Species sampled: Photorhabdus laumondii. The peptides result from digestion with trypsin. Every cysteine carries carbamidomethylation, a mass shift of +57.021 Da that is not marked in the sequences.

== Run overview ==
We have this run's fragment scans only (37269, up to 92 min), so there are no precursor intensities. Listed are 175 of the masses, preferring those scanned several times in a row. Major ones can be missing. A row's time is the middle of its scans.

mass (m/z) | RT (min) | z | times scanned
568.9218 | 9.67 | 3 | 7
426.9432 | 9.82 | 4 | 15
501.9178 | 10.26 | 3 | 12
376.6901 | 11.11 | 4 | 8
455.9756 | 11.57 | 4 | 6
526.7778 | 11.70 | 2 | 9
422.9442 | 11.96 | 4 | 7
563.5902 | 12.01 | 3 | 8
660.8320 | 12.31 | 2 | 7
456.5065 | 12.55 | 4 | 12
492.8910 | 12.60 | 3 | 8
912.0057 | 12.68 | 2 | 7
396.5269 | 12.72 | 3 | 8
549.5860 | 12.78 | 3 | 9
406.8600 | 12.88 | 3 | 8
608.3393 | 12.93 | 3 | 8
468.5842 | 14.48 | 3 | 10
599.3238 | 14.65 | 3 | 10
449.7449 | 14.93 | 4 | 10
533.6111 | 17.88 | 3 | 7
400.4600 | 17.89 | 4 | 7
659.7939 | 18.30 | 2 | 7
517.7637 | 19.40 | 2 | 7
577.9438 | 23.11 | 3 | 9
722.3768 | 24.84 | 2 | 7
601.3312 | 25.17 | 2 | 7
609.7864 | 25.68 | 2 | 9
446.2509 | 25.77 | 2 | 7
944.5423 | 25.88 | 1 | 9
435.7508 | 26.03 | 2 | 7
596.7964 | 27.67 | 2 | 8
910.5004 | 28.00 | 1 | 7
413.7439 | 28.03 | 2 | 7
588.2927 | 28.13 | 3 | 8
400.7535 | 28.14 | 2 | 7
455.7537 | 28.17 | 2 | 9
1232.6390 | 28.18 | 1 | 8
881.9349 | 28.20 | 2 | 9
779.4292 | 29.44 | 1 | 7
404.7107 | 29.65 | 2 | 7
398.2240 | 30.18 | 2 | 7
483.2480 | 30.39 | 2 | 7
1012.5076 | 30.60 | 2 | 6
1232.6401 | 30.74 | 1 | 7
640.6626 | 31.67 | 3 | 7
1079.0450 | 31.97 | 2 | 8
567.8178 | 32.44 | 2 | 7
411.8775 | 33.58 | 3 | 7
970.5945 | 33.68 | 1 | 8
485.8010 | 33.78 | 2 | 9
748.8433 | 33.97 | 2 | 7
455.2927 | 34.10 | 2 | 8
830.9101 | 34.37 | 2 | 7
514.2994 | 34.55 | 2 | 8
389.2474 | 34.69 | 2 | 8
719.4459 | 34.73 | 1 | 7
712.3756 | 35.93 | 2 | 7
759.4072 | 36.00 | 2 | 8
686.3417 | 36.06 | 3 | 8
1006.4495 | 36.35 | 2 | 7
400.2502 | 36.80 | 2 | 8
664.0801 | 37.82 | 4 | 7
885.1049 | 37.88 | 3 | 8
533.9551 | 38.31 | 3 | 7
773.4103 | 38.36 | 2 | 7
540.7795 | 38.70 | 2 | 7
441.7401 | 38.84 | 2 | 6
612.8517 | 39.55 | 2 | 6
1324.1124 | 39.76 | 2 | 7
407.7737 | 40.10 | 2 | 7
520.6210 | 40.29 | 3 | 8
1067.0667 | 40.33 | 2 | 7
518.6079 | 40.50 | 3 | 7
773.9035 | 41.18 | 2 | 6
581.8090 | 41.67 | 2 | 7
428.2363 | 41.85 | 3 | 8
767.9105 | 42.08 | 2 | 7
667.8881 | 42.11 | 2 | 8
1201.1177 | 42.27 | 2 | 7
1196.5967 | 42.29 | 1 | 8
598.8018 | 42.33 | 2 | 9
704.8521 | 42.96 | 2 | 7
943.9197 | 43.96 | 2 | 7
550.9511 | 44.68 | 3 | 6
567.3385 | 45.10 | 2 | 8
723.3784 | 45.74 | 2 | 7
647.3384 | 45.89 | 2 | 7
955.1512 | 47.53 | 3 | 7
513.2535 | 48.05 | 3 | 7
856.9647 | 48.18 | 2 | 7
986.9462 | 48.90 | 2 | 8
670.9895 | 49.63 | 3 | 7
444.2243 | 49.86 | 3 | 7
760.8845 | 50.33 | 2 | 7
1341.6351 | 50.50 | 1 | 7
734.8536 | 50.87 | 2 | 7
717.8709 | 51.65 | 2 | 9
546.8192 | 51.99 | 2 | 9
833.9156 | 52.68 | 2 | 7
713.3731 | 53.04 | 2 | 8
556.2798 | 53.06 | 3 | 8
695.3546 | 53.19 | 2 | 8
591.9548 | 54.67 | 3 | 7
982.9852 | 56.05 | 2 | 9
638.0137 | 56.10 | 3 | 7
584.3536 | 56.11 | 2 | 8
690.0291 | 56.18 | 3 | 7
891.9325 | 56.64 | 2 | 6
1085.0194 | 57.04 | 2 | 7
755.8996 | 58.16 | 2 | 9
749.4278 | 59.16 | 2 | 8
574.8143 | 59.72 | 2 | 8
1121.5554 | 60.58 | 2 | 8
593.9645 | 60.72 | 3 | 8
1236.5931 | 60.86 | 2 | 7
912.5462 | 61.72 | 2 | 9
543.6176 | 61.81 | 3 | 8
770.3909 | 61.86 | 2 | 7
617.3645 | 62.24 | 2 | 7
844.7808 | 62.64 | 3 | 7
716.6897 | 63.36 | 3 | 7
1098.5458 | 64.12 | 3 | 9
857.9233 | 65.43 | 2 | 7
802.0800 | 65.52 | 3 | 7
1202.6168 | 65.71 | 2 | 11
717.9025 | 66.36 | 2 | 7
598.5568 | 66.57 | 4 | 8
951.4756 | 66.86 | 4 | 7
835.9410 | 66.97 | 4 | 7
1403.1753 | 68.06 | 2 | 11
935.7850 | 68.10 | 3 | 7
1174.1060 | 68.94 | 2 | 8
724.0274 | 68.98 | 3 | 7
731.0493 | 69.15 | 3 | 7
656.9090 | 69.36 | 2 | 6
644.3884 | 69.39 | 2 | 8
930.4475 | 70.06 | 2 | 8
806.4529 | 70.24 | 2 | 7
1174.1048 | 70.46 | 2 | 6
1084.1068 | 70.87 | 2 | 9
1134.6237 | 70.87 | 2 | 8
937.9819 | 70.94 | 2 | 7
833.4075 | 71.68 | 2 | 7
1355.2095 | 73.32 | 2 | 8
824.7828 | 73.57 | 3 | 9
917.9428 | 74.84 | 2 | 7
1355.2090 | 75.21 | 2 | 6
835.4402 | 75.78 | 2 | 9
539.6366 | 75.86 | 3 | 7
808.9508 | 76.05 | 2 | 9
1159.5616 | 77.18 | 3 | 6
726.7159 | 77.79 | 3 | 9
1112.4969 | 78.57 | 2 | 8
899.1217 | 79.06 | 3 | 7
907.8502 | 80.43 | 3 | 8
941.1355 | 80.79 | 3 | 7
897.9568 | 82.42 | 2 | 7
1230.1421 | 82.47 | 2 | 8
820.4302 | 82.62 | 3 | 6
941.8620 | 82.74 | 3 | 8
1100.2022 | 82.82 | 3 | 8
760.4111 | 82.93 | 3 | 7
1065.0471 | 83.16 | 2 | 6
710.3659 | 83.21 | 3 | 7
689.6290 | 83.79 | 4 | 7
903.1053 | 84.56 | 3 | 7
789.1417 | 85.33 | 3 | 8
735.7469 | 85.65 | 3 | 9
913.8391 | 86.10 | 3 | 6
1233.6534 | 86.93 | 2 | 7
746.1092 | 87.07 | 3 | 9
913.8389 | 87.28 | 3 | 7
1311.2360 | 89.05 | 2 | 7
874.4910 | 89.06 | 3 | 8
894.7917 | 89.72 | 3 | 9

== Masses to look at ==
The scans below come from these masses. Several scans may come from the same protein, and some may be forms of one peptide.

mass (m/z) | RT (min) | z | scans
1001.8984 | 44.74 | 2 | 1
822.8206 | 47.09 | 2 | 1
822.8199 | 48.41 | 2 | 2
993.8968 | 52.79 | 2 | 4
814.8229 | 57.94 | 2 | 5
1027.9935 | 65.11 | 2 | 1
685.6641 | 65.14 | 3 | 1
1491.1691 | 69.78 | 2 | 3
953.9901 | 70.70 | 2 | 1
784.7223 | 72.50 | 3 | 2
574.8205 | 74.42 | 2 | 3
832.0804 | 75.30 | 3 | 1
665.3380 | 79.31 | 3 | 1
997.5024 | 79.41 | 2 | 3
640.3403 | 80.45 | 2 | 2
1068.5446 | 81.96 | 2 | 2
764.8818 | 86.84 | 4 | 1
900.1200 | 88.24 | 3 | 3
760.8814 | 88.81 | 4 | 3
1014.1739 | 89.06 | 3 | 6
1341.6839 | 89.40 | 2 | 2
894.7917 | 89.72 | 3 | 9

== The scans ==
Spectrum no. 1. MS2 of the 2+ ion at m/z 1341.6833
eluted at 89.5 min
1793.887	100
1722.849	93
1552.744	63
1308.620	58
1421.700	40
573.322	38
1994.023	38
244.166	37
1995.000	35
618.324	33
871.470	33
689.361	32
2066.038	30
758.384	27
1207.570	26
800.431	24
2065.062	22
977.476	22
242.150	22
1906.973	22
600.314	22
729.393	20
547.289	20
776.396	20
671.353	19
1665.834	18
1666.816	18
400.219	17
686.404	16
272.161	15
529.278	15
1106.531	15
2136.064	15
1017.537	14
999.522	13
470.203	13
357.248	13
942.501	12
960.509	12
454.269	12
Putative peptide: SALQFAASIAGLMITTECMITDLPK - firm, 99%
Source protein: Chaperonin GroEL (groEL, Q7MAZ7)
Peak annotations: 242.150 = internal LQ | 244.166 = y2 | 272.161 = b3 | 357.248 = y3 | 400.219 = b4 | 454.269 = y4-H2O | 529.278 = b5-H2O | 547.289 = b5 | 573.322 = y5 | 600.314 = b6-H2O | 618.324 = b6 | 671.353 = b7-H2O | 686.404 = y6 | 689.361 = b7 | 758.384 = b8-H2O | 776.396 = b8 | 800.431 = y7-NH3 | 871.470 = b9-H2O | 942.501 = b10-H2O | 960.509 = b10 | 977.476 = y8 | 999.522 = b11-H2O | 1017.537 = b11 | 1106.531 = y9 | 1207.570 = y10 | 1308.620 = y11 | 1421.700 = y12 | 1552.744 = y13 | 1665.834 = y14 | 1666.816 = y14 13C | 1722.849 = y15 | 1793.887 = y16 | 1906.973 = y17 | 1994.023 = y18 | 1995.000 = y18 13C | 2065.062 = y19 | 2066.038 = y19 13C | 2136.064 = y20

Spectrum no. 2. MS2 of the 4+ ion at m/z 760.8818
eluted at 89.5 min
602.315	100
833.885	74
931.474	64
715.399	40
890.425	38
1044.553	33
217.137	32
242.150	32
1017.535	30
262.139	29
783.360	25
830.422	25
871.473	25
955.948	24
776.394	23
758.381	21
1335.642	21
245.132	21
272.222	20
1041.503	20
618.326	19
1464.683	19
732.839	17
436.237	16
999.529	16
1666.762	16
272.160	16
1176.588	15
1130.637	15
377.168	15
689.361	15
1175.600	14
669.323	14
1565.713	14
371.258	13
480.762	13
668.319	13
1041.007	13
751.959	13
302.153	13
Against scan 1, this peptide measures about 358.15 Da heavier. The peaks in common include scan 1's b3, b6, b7, b8 and b11. Moved by the same mass: scan 1's y2 to 602.315 (y5 here), y3 to 715.399 (y6 here), y5 to 931.474 (y8 here), y6 to 1044.553 (y9 here), y8 to 1335.642 (y11 here).
Putative peptide: SALQFAASIAGLMITTECMITDLPKDDK - firm, 99%
Source protein: Chaperonin GroEL (groEL, Q7MAZ7)
Peak annotations: 217.137 = internal LM-CO | 242.150 = internal LQ | 245.132 = internal LM | 262.139 = y2 | 272.160 = b3 | 302.153 = internal GLM | 377.168 = y3 | 602.315 = y5 | 618.326 = b6 | 668.319 = y11++ | 689.361 = b7 | 715.399 = y6 | 732.839 = y12++ | 758.381 = b8-H2O | 776.394 = b8 | 783.360 = y13++ | 830.422 = y7 | 833.885 = y14++ | 871.473 = b9-H2O | 890.425 = y15++ | 931.474 = y8 | 955.948 = y16++ | 999.529 = b11-H2O | 1017.535 = b11 | 1041.007 = y18++ | 1041.503 = y18++ 13C | 1044.553 = y9 | 1130.637 = b12 | 1175.600 = y10 | 1176.588 = y21++ | 1335.642 = y11 | 1464.683 = y12 | 1565.713 = y13 | 1666.762 = y14

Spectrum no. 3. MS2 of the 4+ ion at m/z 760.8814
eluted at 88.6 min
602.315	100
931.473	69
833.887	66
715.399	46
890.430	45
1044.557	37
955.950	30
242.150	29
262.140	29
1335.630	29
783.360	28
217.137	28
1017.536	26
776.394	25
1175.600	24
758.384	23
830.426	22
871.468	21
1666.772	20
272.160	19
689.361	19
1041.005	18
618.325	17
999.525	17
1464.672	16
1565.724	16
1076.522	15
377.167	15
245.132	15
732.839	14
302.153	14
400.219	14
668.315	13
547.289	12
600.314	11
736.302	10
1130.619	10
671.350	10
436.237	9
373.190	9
Same precursor as scan 2. Shared peaks include that scan's y12++, y13, y13++, y14, y14++, y15++, y16++ and y18++.
Putative peptide: SALQFAASIAGLMITTECMITDLPKDDK - firm, 99%
Source protein: Chaperonin GroEL (groEL, Q7MAZ7)
Peak annotations: 217.137 = internal LM-CO | 242.150 = internal LQ | 245.132 = internal LM | 262.140 = y2 | 272.160 = b3 | 302.153 = internal GLM | 373.190 = internal AGLM | 377.167 = y3 | 400.219 = b4 | 547.289 = b5 | 600.314 = b6-H2O | 602.315 = y5 | 618.325 = b6 | 668.315 = y11++ | 671.350 = b7-H2O | 689.361 = b7 | 715.399 = y6 | 732.839 = y12++ | 758.384 = b8-H2O | 776.394 = b8 | 783.360 = y13++ | 830.426 = y7 | 833.887 = y14++ | 871.468 = b9-H2O | 890.430 = y15++ | 931.473 = y8 | 955.950 = y16++ | 999.525 = b11-H2O | 1017.536 = b11 | 1041.005 = y18++ | 1044.557 = y9 | 1076.522 = y19++ | 1130.619 = b12 | 1175.600 = y10 | 1335.630 = y11 | 1464.672 = y12 | 1565.724 = y13 | 1666.772 = y14

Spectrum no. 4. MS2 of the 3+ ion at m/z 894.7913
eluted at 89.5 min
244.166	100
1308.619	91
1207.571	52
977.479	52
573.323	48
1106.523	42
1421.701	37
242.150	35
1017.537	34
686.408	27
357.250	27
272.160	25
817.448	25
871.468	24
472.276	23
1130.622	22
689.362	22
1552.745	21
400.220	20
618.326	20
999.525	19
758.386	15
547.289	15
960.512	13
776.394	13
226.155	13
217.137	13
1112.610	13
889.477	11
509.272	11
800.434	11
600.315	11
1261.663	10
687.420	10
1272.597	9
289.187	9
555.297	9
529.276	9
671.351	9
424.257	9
The same neutral mass as scan 1, at another charge and at about the same time. Recurring here: that scan's y5, y6, y8, y9, y10, y11, y12 and y13.
Putative peptide: SALQFAASIAGLMITTECMITDLPK - firm, 99%
Source protein: Chaperonin GroEL (groEL, Q7MAZ7)
Peak annotations: 226.155 = y2-H2O | 242.150 = internal LQ | 244.166 = y2 | 272.160 = b3 | 357.250 = y3 | 400.220 = b4 | 472.276 = y4 | 529.276 = b5-H2O | 547.289 = b5 | 573.323 = y5 | 600.315 = b6-H2O | 618.326 = b6 | 671.351 = b7-H2O | 686.408 = y6 | 687.420 = y6 13C | 689.362 = b7 | 758.386 = b8-H2O | 776.394 = b8 | 817.448 = y7 | 871.468 = b9-H2O | 889.477 = b9 | 960.512 = b10 | 977.479 = y8 | 999.525 = b11-H2O | 1017.537 = b11 | 1106.523 = y9 | 1112.610 = b12-H2O | 1130.622 = b12 | 1207.571 = y10 | 1261.663 = b13 | 1308.619 = y11 | 1421.701 = y12 | 1552.745 = y13

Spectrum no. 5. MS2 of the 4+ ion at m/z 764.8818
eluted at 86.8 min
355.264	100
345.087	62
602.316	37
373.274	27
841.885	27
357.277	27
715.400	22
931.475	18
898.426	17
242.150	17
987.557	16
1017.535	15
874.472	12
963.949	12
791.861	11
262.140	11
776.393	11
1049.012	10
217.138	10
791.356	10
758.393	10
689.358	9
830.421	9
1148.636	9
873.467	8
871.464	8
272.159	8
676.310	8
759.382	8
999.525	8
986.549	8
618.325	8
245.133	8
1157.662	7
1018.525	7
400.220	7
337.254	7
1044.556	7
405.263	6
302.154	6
Compared with scan 2, this peptide measures about 16.00 Da heavier. Recurring here: that scan's b8, b11, y2, y5, y6, y7, y8 and y9. Shifted by that mass, divided by the ion's charge: that scan's y11++ to 676.310, y13++ to 791.356, y14++ to 841.885, y15++ to 898.426, y16++ to 963.949.
Putative peptide: SALQFAASIAGLMITTECM(ox)ITDLPKDDK - firm, 99%
Source protein: Chaperonin GroEL (groEL, Q7MAZ7)
Peak annotations: 217.138 = internal LM-CO | 242.150 = internal LQ | 245.133 = internal LM | 262.140 = y2 | 272.159 = b3 | 302.154 = internal GLM | 400.220 = b4 | 602.316 = y5 | 618.325 = b6 | 676.310 = y11++ | 689.358 = b7 | 715.400 = y6 | 758.393 = b8-H2O | 776.393 = b8 | 791.356 = y13++ | 791.861 = y13++ 13C | 830.421 = y7 | 841.885 = y14++ | 871.464 = b9-H2O | 898.426 = y15++ | 931.475 = y8 | 963.949 = y16++ | 999.525 = b11-H2O | 1017.535 = b11 | 1018.525 = b11 13C | 1044.556 = y9 | 1049.012 = y18++

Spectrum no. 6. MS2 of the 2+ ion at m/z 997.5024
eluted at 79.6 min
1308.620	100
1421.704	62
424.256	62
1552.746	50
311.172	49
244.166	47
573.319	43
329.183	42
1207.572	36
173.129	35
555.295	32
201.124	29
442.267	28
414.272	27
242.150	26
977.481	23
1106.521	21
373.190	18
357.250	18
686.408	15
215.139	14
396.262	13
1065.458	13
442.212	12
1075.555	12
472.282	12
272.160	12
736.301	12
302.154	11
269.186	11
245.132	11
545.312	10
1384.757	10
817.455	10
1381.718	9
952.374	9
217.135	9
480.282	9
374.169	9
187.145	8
Compared with scan 1, this peptide measures about 688.36 Da lighter. Recurring here: scan 1's y2, y3, y8, y9, y10 and y13. Shifted by that mass: scan 1's b11 to 329.183 (b4 here).
Putative peptide: SIAGLMITTECMITDLPK - firm, 99%
Source protein: Chaperonin GroEL (groEL, Q7MAZ7)
Peak annotations: 173.129 = a2 | 187.145 = internal IT-CO | 201.124 = b2 | 215.139 = internal IT | 217.135 = internal LM-CO | 242.150 = internal IAG | 244.166 = y2 | 245.132 = internal LM | 272.160 = b3 | 302.154 = internal GLM | 311.172 = b4-H2O | 329.183 = b4 | 357.250 = y3 | 373.190 = internal AGLM | 414.272 = a5 | 424.256 = b5-H2O | 442.267 = b5 | 472.282 = y4 | 555.295 = b6-H2O | 817.455 = y7 | 977.481 = y8 | 1106.521 = y9 | 1207.572 = y10 | 1308.620 = b12 | 1421.704 = b13 | 1552.746 = y13

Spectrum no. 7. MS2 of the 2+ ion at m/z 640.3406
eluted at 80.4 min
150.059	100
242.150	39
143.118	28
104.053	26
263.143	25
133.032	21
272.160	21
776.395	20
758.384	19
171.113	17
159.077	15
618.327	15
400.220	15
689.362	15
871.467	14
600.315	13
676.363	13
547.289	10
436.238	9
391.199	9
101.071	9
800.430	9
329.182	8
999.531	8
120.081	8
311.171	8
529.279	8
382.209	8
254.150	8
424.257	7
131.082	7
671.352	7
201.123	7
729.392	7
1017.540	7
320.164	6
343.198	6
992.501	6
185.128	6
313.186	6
Against scan 1, the neutral mass is about 1402.69 Da lighter. The peaks in common include scan 1's b3, b4, b5, b6, b7, b8 and b11. Shifted by that mass: that scan's y13 to 150.059 (y1 here), y14 to 263.143 (y2 here), y15 to 320.164 (y3 here), y16 to 391.199 (y4 here).
Putative peptide: SALQFAASIAGLM - firm, 99%
Source protein: Chaperonin GroEL (groEL, Q7MAZ7)
Peak annotations: 101.071 = Imm-Q | 104.053 = Imm-M | 120.081 = Imm-F | 131.082 = a2 | 143.118 = internal GL-CO | 150.059 = y1 | 159.077 = b2 | 171.113 = internal GL | 185.128 = internal AL | 201.123 = internal SI | 242.150 = internal LQ | 254.150 = b3-H2O | 263.143 = y2 | 272.160 = b3 | 313.186 = internal ALQ | 320.164 = y3 | 329.182 = internal SIAG | 343.198 = internal AASI | 382.209 = b4-H2O | 391.199 = y4 | 400.220 = b4 | 529.279 = b5-H2O | 547.289 = b5 | 600.315 = b6-H2O | 618.327 = b6 | 671.352 = b7-H2O | 689.362 = b7 | 758.384 = b8-H2O | 776.395 = b8 | 871.467 = b9-H2O | 999.531 = b11-H2O | 1017.540 = b11

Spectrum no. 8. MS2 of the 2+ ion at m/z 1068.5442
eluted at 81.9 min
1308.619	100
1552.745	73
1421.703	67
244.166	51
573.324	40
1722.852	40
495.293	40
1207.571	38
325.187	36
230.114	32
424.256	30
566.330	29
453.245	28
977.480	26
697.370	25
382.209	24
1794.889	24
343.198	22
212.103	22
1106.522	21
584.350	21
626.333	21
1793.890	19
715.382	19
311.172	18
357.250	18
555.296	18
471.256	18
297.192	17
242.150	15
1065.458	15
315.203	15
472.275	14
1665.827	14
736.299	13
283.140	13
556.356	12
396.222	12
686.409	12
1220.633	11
Against scan 6, this peptide measures about 142.08 Da heavier. Shared peaks include scan 6's y2, y3, y4, y8, y9, y10 and y13. Moved by the same mass: scan 6's b2 to 343.198 (b4 here), b4 to 471.256 (b6 here).
Putative peptide: AASIAGLMITTECMITDLPK - firm, 99%
Source protein: Chaperonin GroEL (groEL, Q7MAZ7)
Peak annotations: 212.103 = b3-H2O | 230.114 = b3 | 242.150 = internal IAG | 244.166 = y2 | 315.203 = a4 | 325.187 = b4-H2O | 343.198 = b4 | 357.250 = y3 | 396.222 = b5-H2O | 453.245 = b6-H2O | 471.256 = b6 | 472.275 = y4 | 566.330 = b7-H2O | 573.324 = y5 | 686.409 = y6 | 697.370 = b8-H2O | 715.382 = b8 | 977.480 = y8 | 1106.522 = y9 | 1207.571 = y10 | 1308.619 = y11 | 1421.703 = y12 | 1552.745 = y13 | 1665.827 = y14 | 1722.852 = y15 | 1793.890 = y16 | 1794.889 = y16 13C

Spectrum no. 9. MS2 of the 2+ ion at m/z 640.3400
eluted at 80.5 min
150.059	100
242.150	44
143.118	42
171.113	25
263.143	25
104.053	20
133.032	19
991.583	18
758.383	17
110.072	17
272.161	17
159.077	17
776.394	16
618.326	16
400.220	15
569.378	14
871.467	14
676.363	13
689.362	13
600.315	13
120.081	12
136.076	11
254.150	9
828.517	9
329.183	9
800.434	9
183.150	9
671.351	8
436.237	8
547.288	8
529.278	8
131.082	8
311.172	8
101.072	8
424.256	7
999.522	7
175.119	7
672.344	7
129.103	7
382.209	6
Same precursor as scan 7 and at about the same time. The peaks in common include that scan's b3, b4, b5, b6, b7, b8, y1 and y2.
Putative peptide: SALQFAASIAGLM - firm, 99%
Source protein: Chaperonin GroEL (groEL, Q7MAZ7)
Peak annotations: 101.072 = Imm-Q | 104.053 = Imm-M | 120.081 = Imm-F | 131.082 = a2 | 143.118 = internal GL-CO | 150.059 = y1 | 159.077 = b2 | 171.113 = internal GL | 242.150 = internal LQ | 254.150 = b3-H2O | 263.143 = y2 | 272.161 = b3 | 329.183 = internal SIAG | 382.209 = b4-H2O | 400.220 = b4 | 529.278 = b5-H2O | 547.288 = b5 | 600.315 = b6-H2O | 618.326 = b6 | 671.351 = b7-H2O | 672.344 = b7-H2O 13C | 689.362 = b7 | 758.383 = b8-H2O | 776.394 = b8 | 871.467 = b9-H2O | 999.522 = b11-H2O

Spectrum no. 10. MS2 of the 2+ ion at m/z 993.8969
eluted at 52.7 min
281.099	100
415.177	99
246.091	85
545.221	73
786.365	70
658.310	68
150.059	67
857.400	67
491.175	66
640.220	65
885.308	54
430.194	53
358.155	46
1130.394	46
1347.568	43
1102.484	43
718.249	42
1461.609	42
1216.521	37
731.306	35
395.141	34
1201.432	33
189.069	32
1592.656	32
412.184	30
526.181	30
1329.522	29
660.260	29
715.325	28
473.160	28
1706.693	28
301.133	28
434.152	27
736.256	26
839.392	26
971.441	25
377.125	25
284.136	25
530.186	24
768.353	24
Putative peptide: DDKADLGAAGGMGGMGGMGGMM - firm, 99%
Source protein: Chaperonin GroEL (groEL, Q7MAZ7)
Peak annotations: 150.059 = y1 | 189.069 = internal GM | 246.091 = internal GGM | 281.099 = y2 | 377.125 = y4-H2O | 395.141 = y4 | 412.184 = b4-H2O | 430.194 = b4 | 526.181 = y5 | 545.221 = b5 | 640.220 = y7 | 658.310 = b6 | 715.325 = b7 | 731.306 = b17++ | 768.353 = b8-H2O | 786.365 = b8 | 839.392 = b9-H2O | 857.400 = b9 | 885.308 = y10 | 971.441 = b11 | 1102.484 = b12 | 1130.394 = y13 | 1201.432 = y14 | 1216.521 = b14 | 1347.568 = b15 | 1461.609 = b17 | 1592.656 = b18 | 1706.693 = b20

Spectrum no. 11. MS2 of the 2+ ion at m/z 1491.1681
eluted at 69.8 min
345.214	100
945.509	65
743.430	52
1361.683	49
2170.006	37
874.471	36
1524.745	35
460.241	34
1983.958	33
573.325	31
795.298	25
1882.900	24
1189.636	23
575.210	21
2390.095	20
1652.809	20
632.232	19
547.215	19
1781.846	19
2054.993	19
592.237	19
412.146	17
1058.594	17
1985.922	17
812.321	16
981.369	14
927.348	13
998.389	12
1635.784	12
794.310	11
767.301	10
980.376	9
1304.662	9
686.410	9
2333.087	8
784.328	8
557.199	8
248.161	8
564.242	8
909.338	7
Putative peptide: AGEGNYGYN(deam)ATTEQYGDMIAMGILDPTK - firm, 98%
Source protein: Chaperonin GroEL (groEL, Q7MAZ7)
Peak annotations: 248.161 = y2 | 345.214 = y3 | 412.146 = b5-NH3 | 460.241 = y4 | 564.242 = a6 | 573.325 = y5 | 575.210 = b6-NH3 | 592.237 = b6 | 632.232 = b7-NH3 | 686.410 = y6 | 743.430 = y7 | 784.328 = a8 | 794.310 = b8-H2O | 795.298 = b8-NH3 | 812.321 = b8 | 874.471 = y8 | 909.338 = b9-H2O | 927.348 = b9 | 945.509 = y9 | 980.376 = b10-H2O | 981.369 = b10-NH3 | 998.389 = b10 | 1058.594 = y10 | 1189.636 = y11 | 1304.662 = y12 | 1361.683 = y13 | 1524.745 = y14 | 1635.784 = y15-NH3 | 1652.809 = y15 | 1781.846 = y16 | 1882.900 = y17 | 1983.958 = y18 | 2054.993 = y19 | 2170.006 = y20 | 2333.087 = y21 | 2390.095 = y22

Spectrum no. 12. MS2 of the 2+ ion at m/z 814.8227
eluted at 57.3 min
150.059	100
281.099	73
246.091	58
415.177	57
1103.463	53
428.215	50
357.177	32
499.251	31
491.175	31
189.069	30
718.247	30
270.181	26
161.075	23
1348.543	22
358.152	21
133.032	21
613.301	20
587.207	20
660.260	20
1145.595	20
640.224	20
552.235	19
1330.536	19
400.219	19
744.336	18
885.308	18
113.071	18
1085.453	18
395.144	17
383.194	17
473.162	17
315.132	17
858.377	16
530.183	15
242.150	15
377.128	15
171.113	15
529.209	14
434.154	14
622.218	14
Compared with scan 10, the neutral mass is about 358.15 Da lighter. The peaks in common include scan 10's y1, y2, y4, y7 and y10. Moved by the same mass: that scan's b7 to 357.177 (b4 here), b8 to 428.215 (b5 here), b9 to 499.251 (b6 here), b12 to 744.336 (b9 here), b14 to 858.377 (b11 here).
Putative peptide: ADLGAAGGMGGMGGMGGMM - firm, 99%
Source protein: Chaperonin GroEL (groEL, Q7MAZ7)
Peak annotations: 150.059 = y1 | 161.075 = internal GM-CO | 171.113 = internal LG | 189.069 = internal GM | 242.150 = internal LGA | 246.091 = internal GGM | 281.099 = y2 | 357.177 = b4 | 377.128 = y4-H2O | 395.144 = y4 | 400.219 = a5 | 428.215 = b5 | 499.251 = b6 | 640.224 = y7 | 744.336 = b9 | 858.377 = b11 | 885.308 = y10 | 1085.453 = b14-H2O | 1103.463 = b14 | 1330.536 = b17-H2O | 1348.543 = b17

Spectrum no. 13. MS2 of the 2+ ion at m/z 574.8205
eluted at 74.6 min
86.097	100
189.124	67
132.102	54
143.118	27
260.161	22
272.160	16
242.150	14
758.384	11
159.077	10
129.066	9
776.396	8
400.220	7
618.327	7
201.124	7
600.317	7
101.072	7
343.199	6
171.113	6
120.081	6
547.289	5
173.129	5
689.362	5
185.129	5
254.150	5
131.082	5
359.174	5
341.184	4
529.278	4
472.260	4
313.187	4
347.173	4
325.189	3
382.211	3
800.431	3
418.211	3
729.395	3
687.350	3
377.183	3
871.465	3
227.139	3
Relative to scan 9, this peptide measures about 131.04 Da lighter. Recurring here: that scan's b2, b3, b4, b5, b6, b7 and b8. Shifted by that mass: scan 9's y2 to 132.102 (y1 here).
Putative peptide: SALQFAASIAGL - firm, 99%
Source protein: Chaperonin GroEL (groEL, Q7MAZ7)
Peak annotations: 86.097 = Imm-L/I | 101.072 = Imm-Q | 120.081 = Imm-F | 129.066 = internal AG | 131.082 = a2 | 132.102 = y1 | 159.077 = b2 | 171.113 = y2-H2O | 173.129 = internal SI-CO | 185.129 = internal AL | 189.124 = y2 | 201.124 = internal SI | 242.150 = y3-H2O | 254.150 = b3-H2O | 260.161 = y3 | 272.160 = b3 | 313.187 = internal ALQ | 343.199 = internal AASI | 347.173 = internal QFA | 377.183 = internal FAAS | 382.211 = b4-H2O | 400.220 = b4 | 418.211 = internal QFAA | 529.278 = b5-H2O | 547.289 = b5 | 600.317 = b6-H2O | 618.327 = b6 | 689.362 = b7 | 758.384 = b8-H2O | 776.396 = b8 | 871.465 = b9-H2O

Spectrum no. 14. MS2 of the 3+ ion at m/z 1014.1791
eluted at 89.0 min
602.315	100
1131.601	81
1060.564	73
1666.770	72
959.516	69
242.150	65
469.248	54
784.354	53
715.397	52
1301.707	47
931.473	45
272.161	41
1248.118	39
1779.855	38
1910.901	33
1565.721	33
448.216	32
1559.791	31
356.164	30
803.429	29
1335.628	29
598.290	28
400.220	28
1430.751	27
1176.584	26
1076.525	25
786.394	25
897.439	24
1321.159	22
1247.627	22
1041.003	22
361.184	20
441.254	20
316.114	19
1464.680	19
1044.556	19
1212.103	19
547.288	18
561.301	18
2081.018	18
Same neutral mass as scan 2, at another charge. The peaks in common include that scan's y8, y9, y11, y12, y13, y14, y18++ and y21++.
Putative peptide: SALQFAASIAGLMITTECMITDLPKDDK - firm, 99%
Source protein: Chaperonin GroEL (groEL, Q7MAZ7)
Peak annotations: 242.150 = internal LQ | 272.161 = b3 | 400.220 = b4 | 547.288 = b5 | 602.315 = y5 | 715.397 = y6 | 931.473 = y8 | 1041.003 = y18++ | 1044.556 = y9 | 1076.525 = y19++ | 1176.584 = y21++ | 1212.103 = y22++ | 1247.627 = y23++ | 1248.118 = y23++ 13C | 1321.159 = y24++ | 1335.628 = y11 | 1464.680 = y12 | 1565.721 = y13 | 1666.770 = y14 | 1779.855 = y15 | 1910.901 = y16 | 2081.018 = y18

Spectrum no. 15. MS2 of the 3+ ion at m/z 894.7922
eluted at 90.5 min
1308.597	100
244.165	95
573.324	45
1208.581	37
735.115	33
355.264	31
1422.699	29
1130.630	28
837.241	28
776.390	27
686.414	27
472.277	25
Same precursor as scan 4. Recurring here: that scan's b8, b12, y2, y4, y5, y6 and y11.
Putative peptide: SALQFAASIAGLMITTECMITDLPK - good, 90%
Source protein: Chaperonin GroEL (groEL, Q7MAZ7)
Peak annotations: 244.165 = y2 | 472.277 = y4 | 573.324 = y5 | 686.414 = y6 | 776.390 = b8 | 1130.630 = b12 | 1308.597 = y11

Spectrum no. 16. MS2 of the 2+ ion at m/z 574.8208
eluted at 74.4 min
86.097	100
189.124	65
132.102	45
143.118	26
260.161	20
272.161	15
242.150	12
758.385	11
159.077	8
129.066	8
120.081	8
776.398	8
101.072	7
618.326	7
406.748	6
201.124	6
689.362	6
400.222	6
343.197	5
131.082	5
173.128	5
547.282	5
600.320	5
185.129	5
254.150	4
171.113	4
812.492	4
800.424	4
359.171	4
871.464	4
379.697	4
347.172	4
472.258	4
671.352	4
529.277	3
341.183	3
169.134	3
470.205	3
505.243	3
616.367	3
The same precursor as scan 13 and at about the same time. The peaks in common include that scan's b3, b4, b6, b7, b8, y1, y2 and y3.
Putative peptide: SALQFAASIAGL - firm, 99%
Source protein: Chaperonin GroEL (groEL, Q7MAZ7)
Peak annotations: 86.097 = Imm-L/I | 101.072 = Imm-Q | 120.081 = Imm-F | 129.066 = internal AG | 131.082 = a2 | 132.102 = y1 | 159.077 = b2 | 171.113 = y2-H2O | 173.128 = internal SI-CO | 185.129 = internal AL | 189.124 = y2 | 201.124 = internal SI | 242.150 = y3-H2O | 254.150 = b3-H2O | 260.161 = y3 | 272.161 = b3 | 343.197 = internal AASI | 347.172 = internal QFA | 400.222 = b4 | 529.277 = b5-H2O | 600.320 = b6-H2O | 618.326 = b6 | 671.352 = b7-H2O | 689.362 = b7 | 758.385 = b8-H2O | 776.398 = b8 | 871.464 = b9-H2O

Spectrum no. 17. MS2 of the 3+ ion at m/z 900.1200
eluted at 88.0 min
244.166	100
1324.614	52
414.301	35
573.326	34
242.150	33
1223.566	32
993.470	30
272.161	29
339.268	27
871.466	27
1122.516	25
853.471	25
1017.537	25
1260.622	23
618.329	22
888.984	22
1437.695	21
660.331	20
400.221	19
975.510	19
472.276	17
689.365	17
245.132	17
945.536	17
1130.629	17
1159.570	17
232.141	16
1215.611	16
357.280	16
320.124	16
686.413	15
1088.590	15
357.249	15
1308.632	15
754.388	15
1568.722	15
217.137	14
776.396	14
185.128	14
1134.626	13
Relative to scan 15, this peptide measures about 15.98 Da heavier. The peaks in common include scan 15's b8, b12, y2, y4, y5 and y6.
Putative peptide: SALQFAASIAGLMITTECM(ox)ITDLPK - firm, 99%
Source protein: Chaperonin GroEL (groEL, Q7MAZ7)
Peak annotations: 185.128 = internal AL | 217.137 = internal LM-CO | 242.150 = internal LQ | 244.166 = y2 | 245.132 = internal LM | 272.161 = b3 | 357.249 = y3 | 400.221 = b4 | 472.276 = y4 | 573.326 = y5 | 618.329 = b6 | 686.413 = y6 | 689.365 = b7 | 776.396 = b8 | 871.466 = b9-H2O | 993.470 = y8 | 1017.537 = b11 | 1122.516 = y9 | 1130.629 = b12 | 1159.570 = y10-CH4SO | 1223.566 = y10 | 1260.622 = y11-CH4SO | 1324.614 = y11 | 1437.695 = y12 | 1568.722 = y13

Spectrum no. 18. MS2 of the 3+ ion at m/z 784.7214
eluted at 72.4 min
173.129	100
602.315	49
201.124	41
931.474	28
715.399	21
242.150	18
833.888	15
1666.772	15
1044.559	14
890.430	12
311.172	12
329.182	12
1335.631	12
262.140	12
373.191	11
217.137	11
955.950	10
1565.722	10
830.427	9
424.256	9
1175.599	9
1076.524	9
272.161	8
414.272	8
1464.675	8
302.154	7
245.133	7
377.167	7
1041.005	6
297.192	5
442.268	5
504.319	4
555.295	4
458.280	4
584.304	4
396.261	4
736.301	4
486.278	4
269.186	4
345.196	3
Against scan 6, this peptide measures about 358.15 Da heavier. The peaks in common include that scan's b2, b3, b4 and b5. Shifted by that mass: that scan's y2 to 602.315 (y5 here), y3 to 715.399 (y6 here), y4 to 830.427 (y7 here), y7 to 1175.599 (y10 here), y8 to 1335.631 (y11 here).
Putative peptide: SIAGLMITTECMITDLPKDDK - firm, 99%
Source protein: Chaperonin GroEL (groEL, Q7MAZ7)
Peak annotations: 173.129 = a2 | 201.124 = b2 | 217.137 = internal LM-CO | 242.150 = internal IAG | 245.133 = internal LM | 262.140 = y2 | 272.161 = b3 | 302.154 = internal GLM | 311.172 = b4-H2O | 329.182 = b4 | 373.191 = internal AGLM | 377.167 = y3 | 414.272 = a5 | 424.256 = b5-H2O | 442.268 = b5 | 555.295 = b6-H2O | 584.304 = y5-H2O | 602.315 = y5 | 715.399 = y6 | 830.427 = y7 | 833.888 = y14++ | 890.430 = y15++ | 931.474 = y8 | 955.950 = y16++ | 1041.005 = y18++ | 1044.559 = y9 | 1076.524 = y19++ | 1175.599 = y10 | 1335.631 = y11 | 1464.675 = y12 | 1565.722 = y13 | 1666.772 = y14

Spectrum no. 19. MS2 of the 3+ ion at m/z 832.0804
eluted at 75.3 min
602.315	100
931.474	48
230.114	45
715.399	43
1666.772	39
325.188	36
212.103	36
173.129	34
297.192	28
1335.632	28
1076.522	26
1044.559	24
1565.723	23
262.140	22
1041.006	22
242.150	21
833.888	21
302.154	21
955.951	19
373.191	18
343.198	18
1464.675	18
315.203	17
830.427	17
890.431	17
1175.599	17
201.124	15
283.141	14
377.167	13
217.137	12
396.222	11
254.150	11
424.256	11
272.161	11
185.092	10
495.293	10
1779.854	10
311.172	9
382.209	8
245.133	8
Against scan 18, the neutral mass is about 142.08 Da heavier. Recurring here: scan 18's y12, y13, y14, y14++, y15++, y16++, y18++ and y19++. Moved by the same mass: that scan's b2 to 343.198 (b4 here).
Putative peptide: AASIAGLMITTECMITDLPKDDK - firm, 99%
Source protein: Chaperonin GroEL (groEL, Q7MAZ7)
Peak annotations: 173.129 = internal SI-CO | 201.124 = internal SI | 212.103 = b3-H2O | 217.137 = internal LM-CO | 230.114 = b3 | 242.150 = internal IAG | 245.133 = internal LM | 254.150 = internal ASI-H2O | 262.140 = y2 | 272.161 = internal ASI | 302.154 = internal GLM | 315.203 = a4 | 325.188 = b4-H2O | 343.198 = b4 | 373.191 = internal AGLM | 377.167 = y3 | 396.222 = b5-H2O | 602.315 = y5 | 830.427 = y7 | 833.888 = y14++ | 890.431 = y15++ | 931.474 = y8 | 955.951 = y16++ | 1041.006 = y18++ | 1044.559 = y9 | 1076.522 = y19++ | 1175.599 = y10 | 1335.632 = y11 | 1464.675 = y12 | 1565.723 = y13 | 1666.772 = y14

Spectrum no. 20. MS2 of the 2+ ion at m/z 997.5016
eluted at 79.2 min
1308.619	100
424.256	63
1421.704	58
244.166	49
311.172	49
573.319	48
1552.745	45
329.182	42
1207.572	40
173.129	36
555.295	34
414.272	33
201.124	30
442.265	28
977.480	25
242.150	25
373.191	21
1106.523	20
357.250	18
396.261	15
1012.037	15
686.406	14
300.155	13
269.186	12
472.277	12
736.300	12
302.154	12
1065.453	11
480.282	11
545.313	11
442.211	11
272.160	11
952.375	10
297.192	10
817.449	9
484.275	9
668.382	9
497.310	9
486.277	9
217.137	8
The same precursor as scan 6 and at about the same time. Shared peaks include that scan's y2, y3, y4, y7, y8, y9, y10 and y13.
Putative peptide: SIAGLMITTECMITDLPK - firm, 99%
Source protein: Chaperonin GroEL (groEL, Q7MAZ7)
Peak annotations: 173.129 = a2 | 201.124 = b2 | 242.150 = internal IAG | 244.166 = y2 | 272.160 = b3 | 302.154 = internal GLM | 311.172 = b4-H2O | 329.182 = b4 | 357.250 = y3 | 373.191 = internal AGLM | 414.272 = a5 | 424.256 = b5-H2O | 442.265 = b5 | 472.277 = y4 | 555.295 = b6-H2O | 668.382 = b7-H2O | 817.449 = y7 | 977.480 = y8 | 1106.523 = y9 | 1207.572 = y10 | 1552.745 = y13

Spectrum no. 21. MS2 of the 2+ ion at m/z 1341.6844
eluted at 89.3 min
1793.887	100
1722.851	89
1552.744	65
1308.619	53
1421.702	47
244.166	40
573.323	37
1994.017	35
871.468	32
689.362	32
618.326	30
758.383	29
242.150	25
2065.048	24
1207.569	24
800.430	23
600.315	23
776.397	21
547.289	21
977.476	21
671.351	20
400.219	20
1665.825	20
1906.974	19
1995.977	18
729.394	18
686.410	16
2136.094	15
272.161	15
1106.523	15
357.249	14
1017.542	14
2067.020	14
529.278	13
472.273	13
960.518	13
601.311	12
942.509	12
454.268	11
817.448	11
The same neutral mass as scan 15, in a different charge state. Recurring here: scan 15's b8, y2, y4, y5, y6 and y11.
Putative peptide: SALQFAASIAGLMITTECMITDLPK - firm, 99%
Source protein: Chaperonin GroEL (groEL, Q7MAZ7)
Peak annotations: 242.150 = internal LQ | 244.166 = y2 | 272.161 = b3 | 357.249 = y3 | 400.219 = b4 | 454.268 = y4-H2O | 472.273 = y4 | 529.278 = b5-H2O | 547.289 = b5 | 573.323 = y5 | 600.315 = b6-H2O | 601.311 = b6-H2O 13C | 618.326 = b6 | 671.351 = b7-H2O | 686.410 = y6 | 689.362 = b7 | 758.383 = b8-H2O | 776.397 = b8 | 800.430 = y7-NH3 | 817.448 = y7 | 871.468 = b9-H2O | 942.509 = b10-H2O | 960.518 = b10 | 977.476 = y8 | 1017.542 = b11 | 1106.523 = y9 | 1207.569 = y10 | 1308.619 = y11 | 1421.702 = y12 | 1552.744 = y13 | 1665.825 = y14 | 1722.851 = y15 | 1793.887 = y16 | 1906.974 = y17 | 1994.017 = y18 | 2065.048 = y19 | 2136.094 = y20

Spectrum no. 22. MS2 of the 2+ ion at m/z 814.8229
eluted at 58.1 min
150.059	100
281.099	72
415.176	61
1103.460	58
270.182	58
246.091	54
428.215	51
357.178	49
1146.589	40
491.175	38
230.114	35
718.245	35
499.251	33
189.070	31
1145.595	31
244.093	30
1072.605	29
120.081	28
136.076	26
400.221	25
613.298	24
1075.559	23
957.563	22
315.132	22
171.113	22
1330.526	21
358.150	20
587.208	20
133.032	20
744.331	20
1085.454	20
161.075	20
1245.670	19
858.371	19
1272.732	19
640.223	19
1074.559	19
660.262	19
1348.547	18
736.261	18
The same precursor as scan 12. Shared peaks include scan 12's b6, b9, b11, b14, b17, y1, y2 and y7.
Putative peptide: ADLGAAGGMGGMGGMGGMM - firm, 99%
Source protein: Chaperonin GroEL (groEL, Q7MAZ7)
Peak annotations: 150.059 = y1 | 246.091 = internal GGM | 281.099 = y2 | 357.178 = b4 | 400.221 = a5 | 428.215 = b5 | 499.251 = b6 | 613.298 = b8 | 640.223 = y7 | 744.331 = b9 | 858.371 = b11 | 1085.454 = b14-H2O | 1103.460 = b14 | 1330.526 = b17-H2O | 1348.547 = b17

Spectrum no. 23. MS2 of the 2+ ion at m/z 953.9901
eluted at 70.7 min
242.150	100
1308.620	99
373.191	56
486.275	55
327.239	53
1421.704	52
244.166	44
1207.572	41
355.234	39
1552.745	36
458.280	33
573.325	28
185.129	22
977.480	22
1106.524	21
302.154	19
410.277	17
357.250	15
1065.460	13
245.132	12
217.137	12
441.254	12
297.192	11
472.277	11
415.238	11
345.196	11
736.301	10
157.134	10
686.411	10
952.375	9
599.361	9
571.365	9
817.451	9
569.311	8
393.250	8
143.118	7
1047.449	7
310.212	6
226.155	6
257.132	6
Against scan 20, this peptide measures about 87.02 Da lighter. Recurring here: scan 20's y2, y3, y4, y7, y8, y9, y10 and y13. Moved by the same mass: scan 20's b5 to 355.234 (b4 here).
Putative peptide: IAGLMITTECMITDLPK - firm, 99%
Source protein: Chaperonin GroEL (groEL, Q7MAZ7)
Peak annotations: 157.134 = a2 | 185.129 = b2 | 217.137 = internal LM-CO | 226.155 = y2-H2O | 242.150 = b3 | 244.166 = y2 | 245.132 = internal LM | 302.154 = internal GLM | 327.239 = a4 | 355.234 = b4 | 357.250 = y3 | 373.191 = internal AGLM | 415.238 = internal GLMI | 458.280 = a5 | 472.277 = y4 | 486.275 = b5 | 571.365 = a6 | 573.325 = y5 | 599.361 = b6 | 686.411 = y6 | 817.451 = y7 | 977.480 = y8 | 1106.524 = y9 | 1207.572 = y10 | 1308.620 = y11 | 1421.704 = y12 | 1552.745 = y13

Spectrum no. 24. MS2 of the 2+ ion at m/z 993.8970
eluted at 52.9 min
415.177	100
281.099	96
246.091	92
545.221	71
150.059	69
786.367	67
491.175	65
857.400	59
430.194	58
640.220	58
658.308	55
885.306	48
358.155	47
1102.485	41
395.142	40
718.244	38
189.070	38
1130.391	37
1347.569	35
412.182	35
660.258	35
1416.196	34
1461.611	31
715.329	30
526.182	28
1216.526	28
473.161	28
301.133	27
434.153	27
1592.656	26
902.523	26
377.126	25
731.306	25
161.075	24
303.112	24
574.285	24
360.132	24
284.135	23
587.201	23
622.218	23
Same precursor as scan 10 and at about the same time. Recurring here: scan 10's b18, y1, y2, y4, y5, y7, y10 and y13.
Putative peptide: DDKADLGAAGGMGGMGGMGGMM - firm, 99%
Source protein: Chaperonin GroEL (groEL, Q7MAZ7)
Peak annotations: 150.059 = y1 | 161.075 = internal GM-CO | 189.070 = internal GM | 246.091 = internal GGM | 281.099 = y2 | 303.112 = internal GGMG | 377.126 = y4-H2O | 395.142 = y4 | 412.182 = b4-H2O | 430.194 = b4 | 526.182 = y5 | 545.221 = b5 | 640.220 = y7 | 658.308 = b6 | 715.329 = b7 | 731.306 = b17++ | 786.367 = b8 | 857.400 = b9 | 885.306 = y10 | 1102.485 = b12 | 1130.391 = y13 | 1216.526 = b14 | 1347.569 = b15 | 1461.611 = b17 | 1592.656 = b18

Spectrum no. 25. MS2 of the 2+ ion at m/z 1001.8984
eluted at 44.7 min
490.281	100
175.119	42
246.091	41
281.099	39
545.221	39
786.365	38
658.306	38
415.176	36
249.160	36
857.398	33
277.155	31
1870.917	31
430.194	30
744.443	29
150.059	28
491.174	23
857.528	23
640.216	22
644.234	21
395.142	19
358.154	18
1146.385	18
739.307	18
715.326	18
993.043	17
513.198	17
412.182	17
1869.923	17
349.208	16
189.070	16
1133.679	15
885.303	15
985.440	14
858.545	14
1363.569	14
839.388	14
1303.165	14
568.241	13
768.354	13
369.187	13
Relative to scan 24, this peptide measures about 16.00 Da heavier. Recurring here: that scan's b6, b7, b8, b9, y1, y2, y4 and y10. Moved by the same mass, divided by the ion's charge: scan 24's b15 to 1363.569, b17++ to 739.307, y13 to 1146.385.
Putative peptide: DDKADLGAAGGM(ox)GGMGGMGGMM - good, 90% / DDKADLGAAGGMGGM(ox)GGMGGMM - speculative, 10%
Same sequence; the site is what is uncertain.
Source protein: Chaperonin GroEL (groEL, Q7MAZ7)
Peak annotations for the leading candidate: 150.059 = y1 | 189.070 = internal GM | 246.091 = internal GGM | 281.099 = y2 | 395.142 = y4 | 412.182 = b4-H2O | 430.194 = b4 | 545.221 = b5 | 658.306 = b6 | 715.326 = b7 | 739.307 = b17++ | 768.354 = b8-H2O | 786.365 = b8 | 839.388 = b9-H2O | 857.398 = b9 | 885.303 = y10 | 1146.385 = y13 | 1363.569 = b15

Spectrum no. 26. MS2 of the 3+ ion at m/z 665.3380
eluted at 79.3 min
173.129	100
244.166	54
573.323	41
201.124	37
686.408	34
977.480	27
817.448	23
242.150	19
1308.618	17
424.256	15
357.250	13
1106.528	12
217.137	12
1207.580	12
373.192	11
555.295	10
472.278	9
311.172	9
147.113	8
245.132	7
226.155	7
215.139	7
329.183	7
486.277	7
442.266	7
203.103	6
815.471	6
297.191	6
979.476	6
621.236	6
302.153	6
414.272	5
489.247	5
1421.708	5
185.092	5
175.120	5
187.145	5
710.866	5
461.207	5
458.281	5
Same neutral mass as scan 6, in a different charge state and at about the same time. Recurring here: that scan's b13, y2, y3, y4, y7, y8, y9 and y10.
Putative peptide: SIAGLMITTECMITDLPK - firm, 99%
Source protein: Chaperonin GroEL (groEL, Q7MAZ7)
Peak annotations: 147.113 = y1 | 173.129 = a2 | 185.092 = internal TT-H2O | 187.145 = internal IT-CO | 201.124 = b2 | 203.103 = internal TT | 215.139 = internal IT | 217.137 = internal LM-CO | 226.155 = y2-H2O | 242.150 = internal IAG | 244.166 = y2 | 245.132 = internal LM | 302.153 = internal GLM | 311.172 = b4-H2O | 329.183 = b4 | 357.250 = y3 | 373.192 = internal AGLM | 414.272 = a5 | 424.256 = b5-H2O | 442.266 = b5 | 461.207 = internal MITD | 472.278 = y4 | 489.247 = y8++ | 555.295 = b6-H2O | 817.448 = y7 | 977.480 = y8 | 1106.528 = y9 | 1207.580 = y10 | 1308.618 = b12 | 1421.708 = b13

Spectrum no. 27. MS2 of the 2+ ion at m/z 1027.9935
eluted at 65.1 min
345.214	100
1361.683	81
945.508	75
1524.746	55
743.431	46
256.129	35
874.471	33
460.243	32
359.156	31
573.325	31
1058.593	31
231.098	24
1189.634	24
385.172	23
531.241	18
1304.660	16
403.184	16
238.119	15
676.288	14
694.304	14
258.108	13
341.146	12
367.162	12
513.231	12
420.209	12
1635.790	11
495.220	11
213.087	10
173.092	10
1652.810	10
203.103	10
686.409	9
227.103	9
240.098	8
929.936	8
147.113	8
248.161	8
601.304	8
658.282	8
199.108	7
Against scan 11, the neutral mass is about 926.35 Da lighter. Recurring here: scan 11's y8, y9, y10, y11, y12, y13, y14 and y15.
Putative peptide: ATTEQYGDMIAMGILDPTK - firm, 99%
Source protein: Chaperonin GroEL (groEL, Q7MAZ7)
Peak annotations: 147.113 = y1 | 173.092 = b2 | 199.108 = internal PT | 203.103 = internal TT | 213.087 = internal DP | 231.098 = internal TE | 240.098 = internal EQ-H2O | 248.161 = y2 | 256.129 = b3-H2O | 258.108 = internal EQ | 341.146 = internal TEQ-H2O | 345.214 = y3 | 359.156 = internal TEQ | 385.172 = b4-H2O | 403.184 = b4 | 460.243 = y4 | 513.231 = b5-H2O | 531.241 = b5 | 573.325 = y5 | 676.288 = b6-H2O | 686.409 = y6 | 694.304 = b6 | 743.431 = y7 | 874.471 = y8 | 945.508 = y9 | 1058.593 = y10 | 1189.634 = y11 | 1304.660 = y12 | 1361.683 = y13 | 1524.746 = y14 | 1635.790 = y15-NH3 | 1652.810 = y15

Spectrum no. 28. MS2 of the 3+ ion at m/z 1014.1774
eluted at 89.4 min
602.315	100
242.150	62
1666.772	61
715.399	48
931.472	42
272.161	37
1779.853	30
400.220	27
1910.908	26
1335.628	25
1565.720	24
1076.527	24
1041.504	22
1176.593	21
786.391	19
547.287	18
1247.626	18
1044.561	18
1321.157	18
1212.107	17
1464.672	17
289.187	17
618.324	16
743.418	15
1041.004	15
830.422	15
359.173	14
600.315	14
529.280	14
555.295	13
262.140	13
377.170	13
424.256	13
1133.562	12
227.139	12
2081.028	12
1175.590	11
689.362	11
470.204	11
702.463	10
Same precursor as scan 14 and at about the same time. The peaks in common include scan 14's y16, y18, y18++, y19++, y21++, y22++, y23++ and y24++.
Putative peptide: SALQFAASIAGLMITTECMITDLPKDDK - firm, 99%
Source protein: Chaperonin GroEL (groEL, Q7MAZ7)
Peak annotations: 242.150 = internal LQ | 262.140 = y2 | 272.161 = b3 | 377.170 = y3 | 400.220 = b4 | 529.280 = b5-H2O | 547.287 = b5 | 600.315 = b6-H2O | 602.315 = y5 | 618.324 = b6 | 689.362 = b7 | 715.399 = y6 | 830.422 = y7 | 931.472 = y8 | 1041.004 = y18++ | 1041.504 = y18++ 13C | 1044.561 = y9 | 1076.527 = y19++ | 1175.590 = y10 | 1176.593 = y21++ | 1212.107 = y22++ | 1247.626 = y23++ | 1321.157 = y24++ | 1335.628 = y11 | 1464.672 = y12 | 1565.720 = y13 | 1666.772 = y14 | 1779.853 = y15 | 1910.908 = y16 | 2081.028 = y18

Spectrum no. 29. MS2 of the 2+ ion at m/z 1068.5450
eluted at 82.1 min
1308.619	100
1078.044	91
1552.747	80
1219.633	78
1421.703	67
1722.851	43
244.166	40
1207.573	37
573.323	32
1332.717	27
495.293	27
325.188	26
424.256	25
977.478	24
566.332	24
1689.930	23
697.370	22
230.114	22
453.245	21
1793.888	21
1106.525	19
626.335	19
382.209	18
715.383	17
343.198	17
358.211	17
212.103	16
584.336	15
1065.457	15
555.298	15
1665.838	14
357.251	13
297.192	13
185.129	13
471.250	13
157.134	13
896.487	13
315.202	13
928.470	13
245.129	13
The same precursor as scan 8 and at about the same time. Shared peaks include that scan's y9, y10, y11, y12, y13, y14, y15 and y16.
Putative peptide: AASIAGLMITTECMITDLPK - firm, 99%
Source protein: Chaperonin GroEL (groEL, Q7MAZ7)
Peak annotations: 157.134 = internal IA-CO | 185.129 = internal IA | 212.103 = b3-H2O | 230.114 = b3 | 244.166 = y2 | 245.129 = internal LM | 315.202 = a4 | 325.188 = b4-H2O | 343.198 = b4 | 357.251 = y3 | 358.211 = internal LMI | 453.245 = b6-H2O | 566.332 = b7-H2O | 573.323 = y5 | 584.336 = b7 | 697.370 = b8-H2O | 715.383 = b8 | 977.478 = y8 | 1106.525 = y9 | 1207.573 = y10 | 1308.619 = y11 | 1421.703 = y12 | 1552.747 = y13 | 1665.838 = y14 | 1722.851 = y15 | 1793.888 = y16

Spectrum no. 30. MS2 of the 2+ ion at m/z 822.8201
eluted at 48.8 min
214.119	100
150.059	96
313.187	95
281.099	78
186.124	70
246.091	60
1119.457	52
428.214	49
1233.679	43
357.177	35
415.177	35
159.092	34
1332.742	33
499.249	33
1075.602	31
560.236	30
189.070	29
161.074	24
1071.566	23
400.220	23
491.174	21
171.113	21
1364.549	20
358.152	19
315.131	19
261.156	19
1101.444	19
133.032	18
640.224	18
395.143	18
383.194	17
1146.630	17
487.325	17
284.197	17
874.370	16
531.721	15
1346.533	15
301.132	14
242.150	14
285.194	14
Compared with scan 22, the neutral mass is about 15.99 Da heavier. Shared peaks include scan 22's b4, b5, b6, y1, y2 and y7. Shifted by that mass: scan 22's b11 to 874.370, b14 to 1119.457, b17 to 1364.549.
Putative peptide: ADLGAAGGM(ox)GGMGGMGGMM - good, 90% / ADLGAAGGMGGM(ox)GGMGGMM - speculative, 10%
Same sequence; the site is what is uncertain.
Source protein: Chaperonin GroEL (groEL, Q7MAZ7)
Peak annotations for the leading candidate: 150.059 = y1 | 242.150 = internal LGA | 246.091 = internal GGM | 281.099 = y2 | 313.187 = internal LGAA | 357.177 = b4 | 395.143 = y4 | 400.220 = a5 | 428.214 = b5 | 499.249 = b6 | 640.224 = y7 | 874.370 = b11 | 1101.444 = b14-H2O | 1119.457 = b14 | 1346.533 = b17-H2O | 1364.549 = b17

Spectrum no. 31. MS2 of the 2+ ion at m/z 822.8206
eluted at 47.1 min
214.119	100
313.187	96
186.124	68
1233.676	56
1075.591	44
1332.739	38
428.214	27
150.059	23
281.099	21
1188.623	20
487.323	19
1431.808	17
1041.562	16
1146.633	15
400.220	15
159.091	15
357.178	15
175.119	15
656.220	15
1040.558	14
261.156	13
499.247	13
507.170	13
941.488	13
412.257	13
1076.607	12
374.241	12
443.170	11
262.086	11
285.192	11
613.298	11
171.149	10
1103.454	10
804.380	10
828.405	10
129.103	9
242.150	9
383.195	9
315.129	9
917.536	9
The same precursor as scan 30, but 2 min earlier. A modification may sit on another residue here, which would move the fragments between the two sites. Recurring here: that scan's b4, b5, b6, y1 and y2.
Putative peptide: ADLGAAGGMGGMGGM(ox)GGMM - good, 85%
Source protein: Chaperonin GroEL (groEL, Q7MAZ7)
Peak annotations: 150.059 = y1 | 281.099 = y2 | 357.178 = b4 | 400.220 = a5 | 428.214 = b5 | 499.247 = b6 | 613.298 = b8 | 656.220 = y7 | 1103.454 = b14

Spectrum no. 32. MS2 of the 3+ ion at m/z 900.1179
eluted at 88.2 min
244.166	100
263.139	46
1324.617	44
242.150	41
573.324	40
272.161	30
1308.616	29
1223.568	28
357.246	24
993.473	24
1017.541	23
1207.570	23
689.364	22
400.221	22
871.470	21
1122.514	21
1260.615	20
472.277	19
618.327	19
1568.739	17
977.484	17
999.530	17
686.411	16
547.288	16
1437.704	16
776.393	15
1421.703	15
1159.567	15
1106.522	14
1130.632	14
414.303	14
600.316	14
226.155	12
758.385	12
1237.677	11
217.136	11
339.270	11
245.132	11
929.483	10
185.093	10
Same precursor as scan 17 and at about the same time. The peaks in common include scan 17's y5, y6, y8, y9, y10, y11, y12 and y13.
Putative peptide: SALQFAASIAGLMITTECM(ox)ITDLPK - fair, 75% / SALQFAASIAGLM(ox)ITTECMITDLPK - speculative, 10%
Same sequence; the site is what is uncertain.
Source protein: Chaperonin GroEL (groEL, Q7MAZ7)
Peak annotations for the leading candidate: 217.136 = internal LM-CO | 226.155 = y2-H2O | 242.150 = internal LQ | 244.166 = y2 | 245.132 = internal LM | 272.161 = b3 | 357.246 = y3 | 400.221 = b4 | 472.277 = y4 | 547.288 = b5 | 573.324 = y5 | 600.316 = b6-H2O | 618.327 = b6 | 686.411 = y6 | 689.364 = b7 | 758.385 = b8-H2O | 776.393 = b8 | 871.470 = b9-H2O | 929.483 = y8-CH4SO | 993.473 = y8 | 999.530 = b11-H2O | 1017.541 = b11 | 1122.514 = y9 | 1130.632 = b12 | 1159.567 = y10-CH4SO | 1223.568 = y10 | 1260.615 = y11-CH4SO | 1324.617 = y11 | 1437.704 = y12 | 1568.739 = y13

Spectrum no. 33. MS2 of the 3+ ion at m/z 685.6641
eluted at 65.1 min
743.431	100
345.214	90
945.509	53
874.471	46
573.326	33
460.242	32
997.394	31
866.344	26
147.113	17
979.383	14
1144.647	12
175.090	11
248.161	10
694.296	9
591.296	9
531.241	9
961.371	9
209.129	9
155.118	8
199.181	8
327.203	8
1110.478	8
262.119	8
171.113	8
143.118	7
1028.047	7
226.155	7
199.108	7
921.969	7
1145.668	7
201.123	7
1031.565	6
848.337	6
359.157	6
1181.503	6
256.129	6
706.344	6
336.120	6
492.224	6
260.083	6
The same neutral mass as scan 27, in a different charge state and at about the same time. The peaks in common include scan 27's y1, y2, y3, y4, y5, y7, y8 and y9.
Putative peptide: ATTEQYGDMIAMGILDPTK - firm, 99%
Source protein: Chaperonin GroEL (groEL, Q7MAZ7)
Peak annotations: 143.118 = internal GI-CO | 147.113 = y1 | 171.113 = internal GI | 199.108 = internal PT | 248.161 = y2 | 256.129 = b3-H2O | 327.203 = y3-H2O | 336.120 = internal YGD | 345.214 = y3 | 359.157 = internal TEQ | 460.242 = y4 | 531.241 = b5 | 573.326 = y5 | 743.431 = y7 | 848.337 = b8-H2O | 874.471 = y8 | 945.509 = y9 | 979.383 = b9-H2O | 997.394 = b9 | 1110.478 = b10

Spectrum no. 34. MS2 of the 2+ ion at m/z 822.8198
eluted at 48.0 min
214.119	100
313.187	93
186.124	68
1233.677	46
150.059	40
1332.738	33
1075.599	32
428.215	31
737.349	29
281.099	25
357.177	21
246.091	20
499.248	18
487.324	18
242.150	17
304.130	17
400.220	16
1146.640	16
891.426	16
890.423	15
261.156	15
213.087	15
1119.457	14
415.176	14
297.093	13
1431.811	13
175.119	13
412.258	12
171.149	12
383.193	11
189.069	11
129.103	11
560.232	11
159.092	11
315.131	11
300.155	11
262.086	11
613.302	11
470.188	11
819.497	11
Same precursor as scan 30. A modification may sit on another residue here, which would move the fragments between the two sites. Shared peaks include that scan's b4, b5, b6, b14, y1 and y2.
Putative peptide: ADLGAAGGMGGM(ox)GGMGGMM - tentative, 50% / ADLGAAGGM(ox)GGMGGMGGMM - speculative, 35%
Same sequence; the site is what is uncertain.
Source protein: Chaperonin GroEL (groEL, Q7MAZ7)
Peak annotations for the leading candidate: 150.059 = y1 | 281.099 = y2 | 300.155 = b3 | 357.177 = b4 | 400.220 = a5 | 428.215 = b5 | 499.248 = b6 | 1119.457 = b14

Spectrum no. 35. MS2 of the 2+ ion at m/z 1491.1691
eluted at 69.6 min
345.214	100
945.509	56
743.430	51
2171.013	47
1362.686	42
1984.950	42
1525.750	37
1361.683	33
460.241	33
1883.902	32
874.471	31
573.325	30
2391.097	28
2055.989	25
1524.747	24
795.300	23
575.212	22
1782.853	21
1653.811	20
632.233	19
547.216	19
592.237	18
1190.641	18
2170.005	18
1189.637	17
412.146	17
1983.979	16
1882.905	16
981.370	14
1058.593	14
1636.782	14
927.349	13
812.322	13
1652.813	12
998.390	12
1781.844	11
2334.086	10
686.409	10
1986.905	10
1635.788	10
Same precursor as scan 11 and at about the same time. Recurring here: that scan's y10, y11, y13, y14, y15, y16, y17 and y20.
Putative peptide: AGEGNYGYN(deam)ATTEQYGDMIAMGILDPTK - good, 95%
Source protein: Chaperonin GroEL (groEL, Q7MAZ7)
Peak annotations: 345.214 = y3 | 412.146 = b5-NH3 | 460.241 = y4 | 573.325 = y5 | 575.212 = b6-NH3 | 592.237 = b6 | 632.233 = b7-NH3 | 686.409 = y6 | 743.430 = y7 | 795.300 = b8-NH3 | 812.322 = b8 | 874.471 = y8 | 927.349 = b9 | 945.509 = y9 | 998.390 = b10 | 1058.593 = y10 | 1189.637 = y11 | 1190.641 = y11 13C | 1361.683 = y13 | 1362.686 = y13 13C | 1524.747 = y14 | 1525.750 = y14 13C | 1635.788 = y15-NH3 | 1636.782 = y15-NH3 13C | 1652.813 = y15 | 1653.811 = y15 13C | 1781.844 = y16 | 1782.853 = y16 13C | 1882.905 = y17 | 1883.902 = y17 13C | 2170.005 = y20

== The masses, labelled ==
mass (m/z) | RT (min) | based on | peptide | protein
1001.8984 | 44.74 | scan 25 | DDKADLGAAGGM(ox)GGMGGMGGMM (site uncertain) | groEL
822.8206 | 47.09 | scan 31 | ADLGAAGGMGGMGGM(ox)GGMM | groEL
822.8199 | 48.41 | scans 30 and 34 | ADLGAAGGM(ox)GGMGGMGGMM (site uncertain) | groEL
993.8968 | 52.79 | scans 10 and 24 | DDKADLGAAGGMGGMGGMGGMM | groEL
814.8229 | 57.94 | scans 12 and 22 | ADLGAAGGMGGMGGMGGMM | groEL
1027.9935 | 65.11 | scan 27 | ATTEQYGDMIAMGILDPTK | groEL
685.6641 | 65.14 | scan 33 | ATTEQYGDMIAMGILDPTK | groEL
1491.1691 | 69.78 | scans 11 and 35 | AGEGNYGYN(deam)ATTEQYGDMIAMGILDPTK | groEL
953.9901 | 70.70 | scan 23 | IAGLMITTECMITDLPK | groEL
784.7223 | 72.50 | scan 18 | SIAGLMITTECMITDLPKDDK | groEL
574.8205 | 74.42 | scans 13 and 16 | SALQFAASIAGL | groEL
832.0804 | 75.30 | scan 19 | AASIAGLMITTECMITDLPKDDK | groEL
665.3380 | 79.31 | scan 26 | SIAGLMITTECMITDLPK | groEL
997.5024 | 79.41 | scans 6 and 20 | SIAGLMITTECMITDLPK | groEL
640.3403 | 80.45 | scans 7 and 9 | SALQFAASIAGLM | groEL
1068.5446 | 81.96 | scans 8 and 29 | AASIAGLMITTECMITDLPK | groEL
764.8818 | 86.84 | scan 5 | SALQFAASIAGLMITTECM(ox)ITDLPKDDK | groEL
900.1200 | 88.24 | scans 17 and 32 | SALQFAASIAGLMITTECM(ox)ITDLPK | groEL
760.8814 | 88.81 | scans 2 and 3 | SALQFAASIAGLMITTECMITDLPKDDK | groEL
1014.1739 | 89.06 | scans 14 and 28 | SALQFAASIAGLMITTECMITDLPKDDK | groEL
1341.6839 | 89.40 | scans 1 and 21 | SALQFAASIAGLMITTECMITDLPK | groEL
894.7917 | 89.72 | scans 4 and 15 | SALQFAASIAGLMITTECMITDLPK | groEL

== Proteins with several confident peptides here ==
- Scans 1, 2, 3, 4, 5, 6, 7, 8, 9, 10, 11, 12, 13, 14, 15, 16, 17, 18, 19, 20, 21, 22, 23, 24, 25, 26, 27, 28, 29, 30, 31, 32, 33, 34 and 35: 13 peptides of Chaperonin GroEL (groEL, Q7MAZ7). These scans cover residues 471-498 and 502-548 of its 548 residues.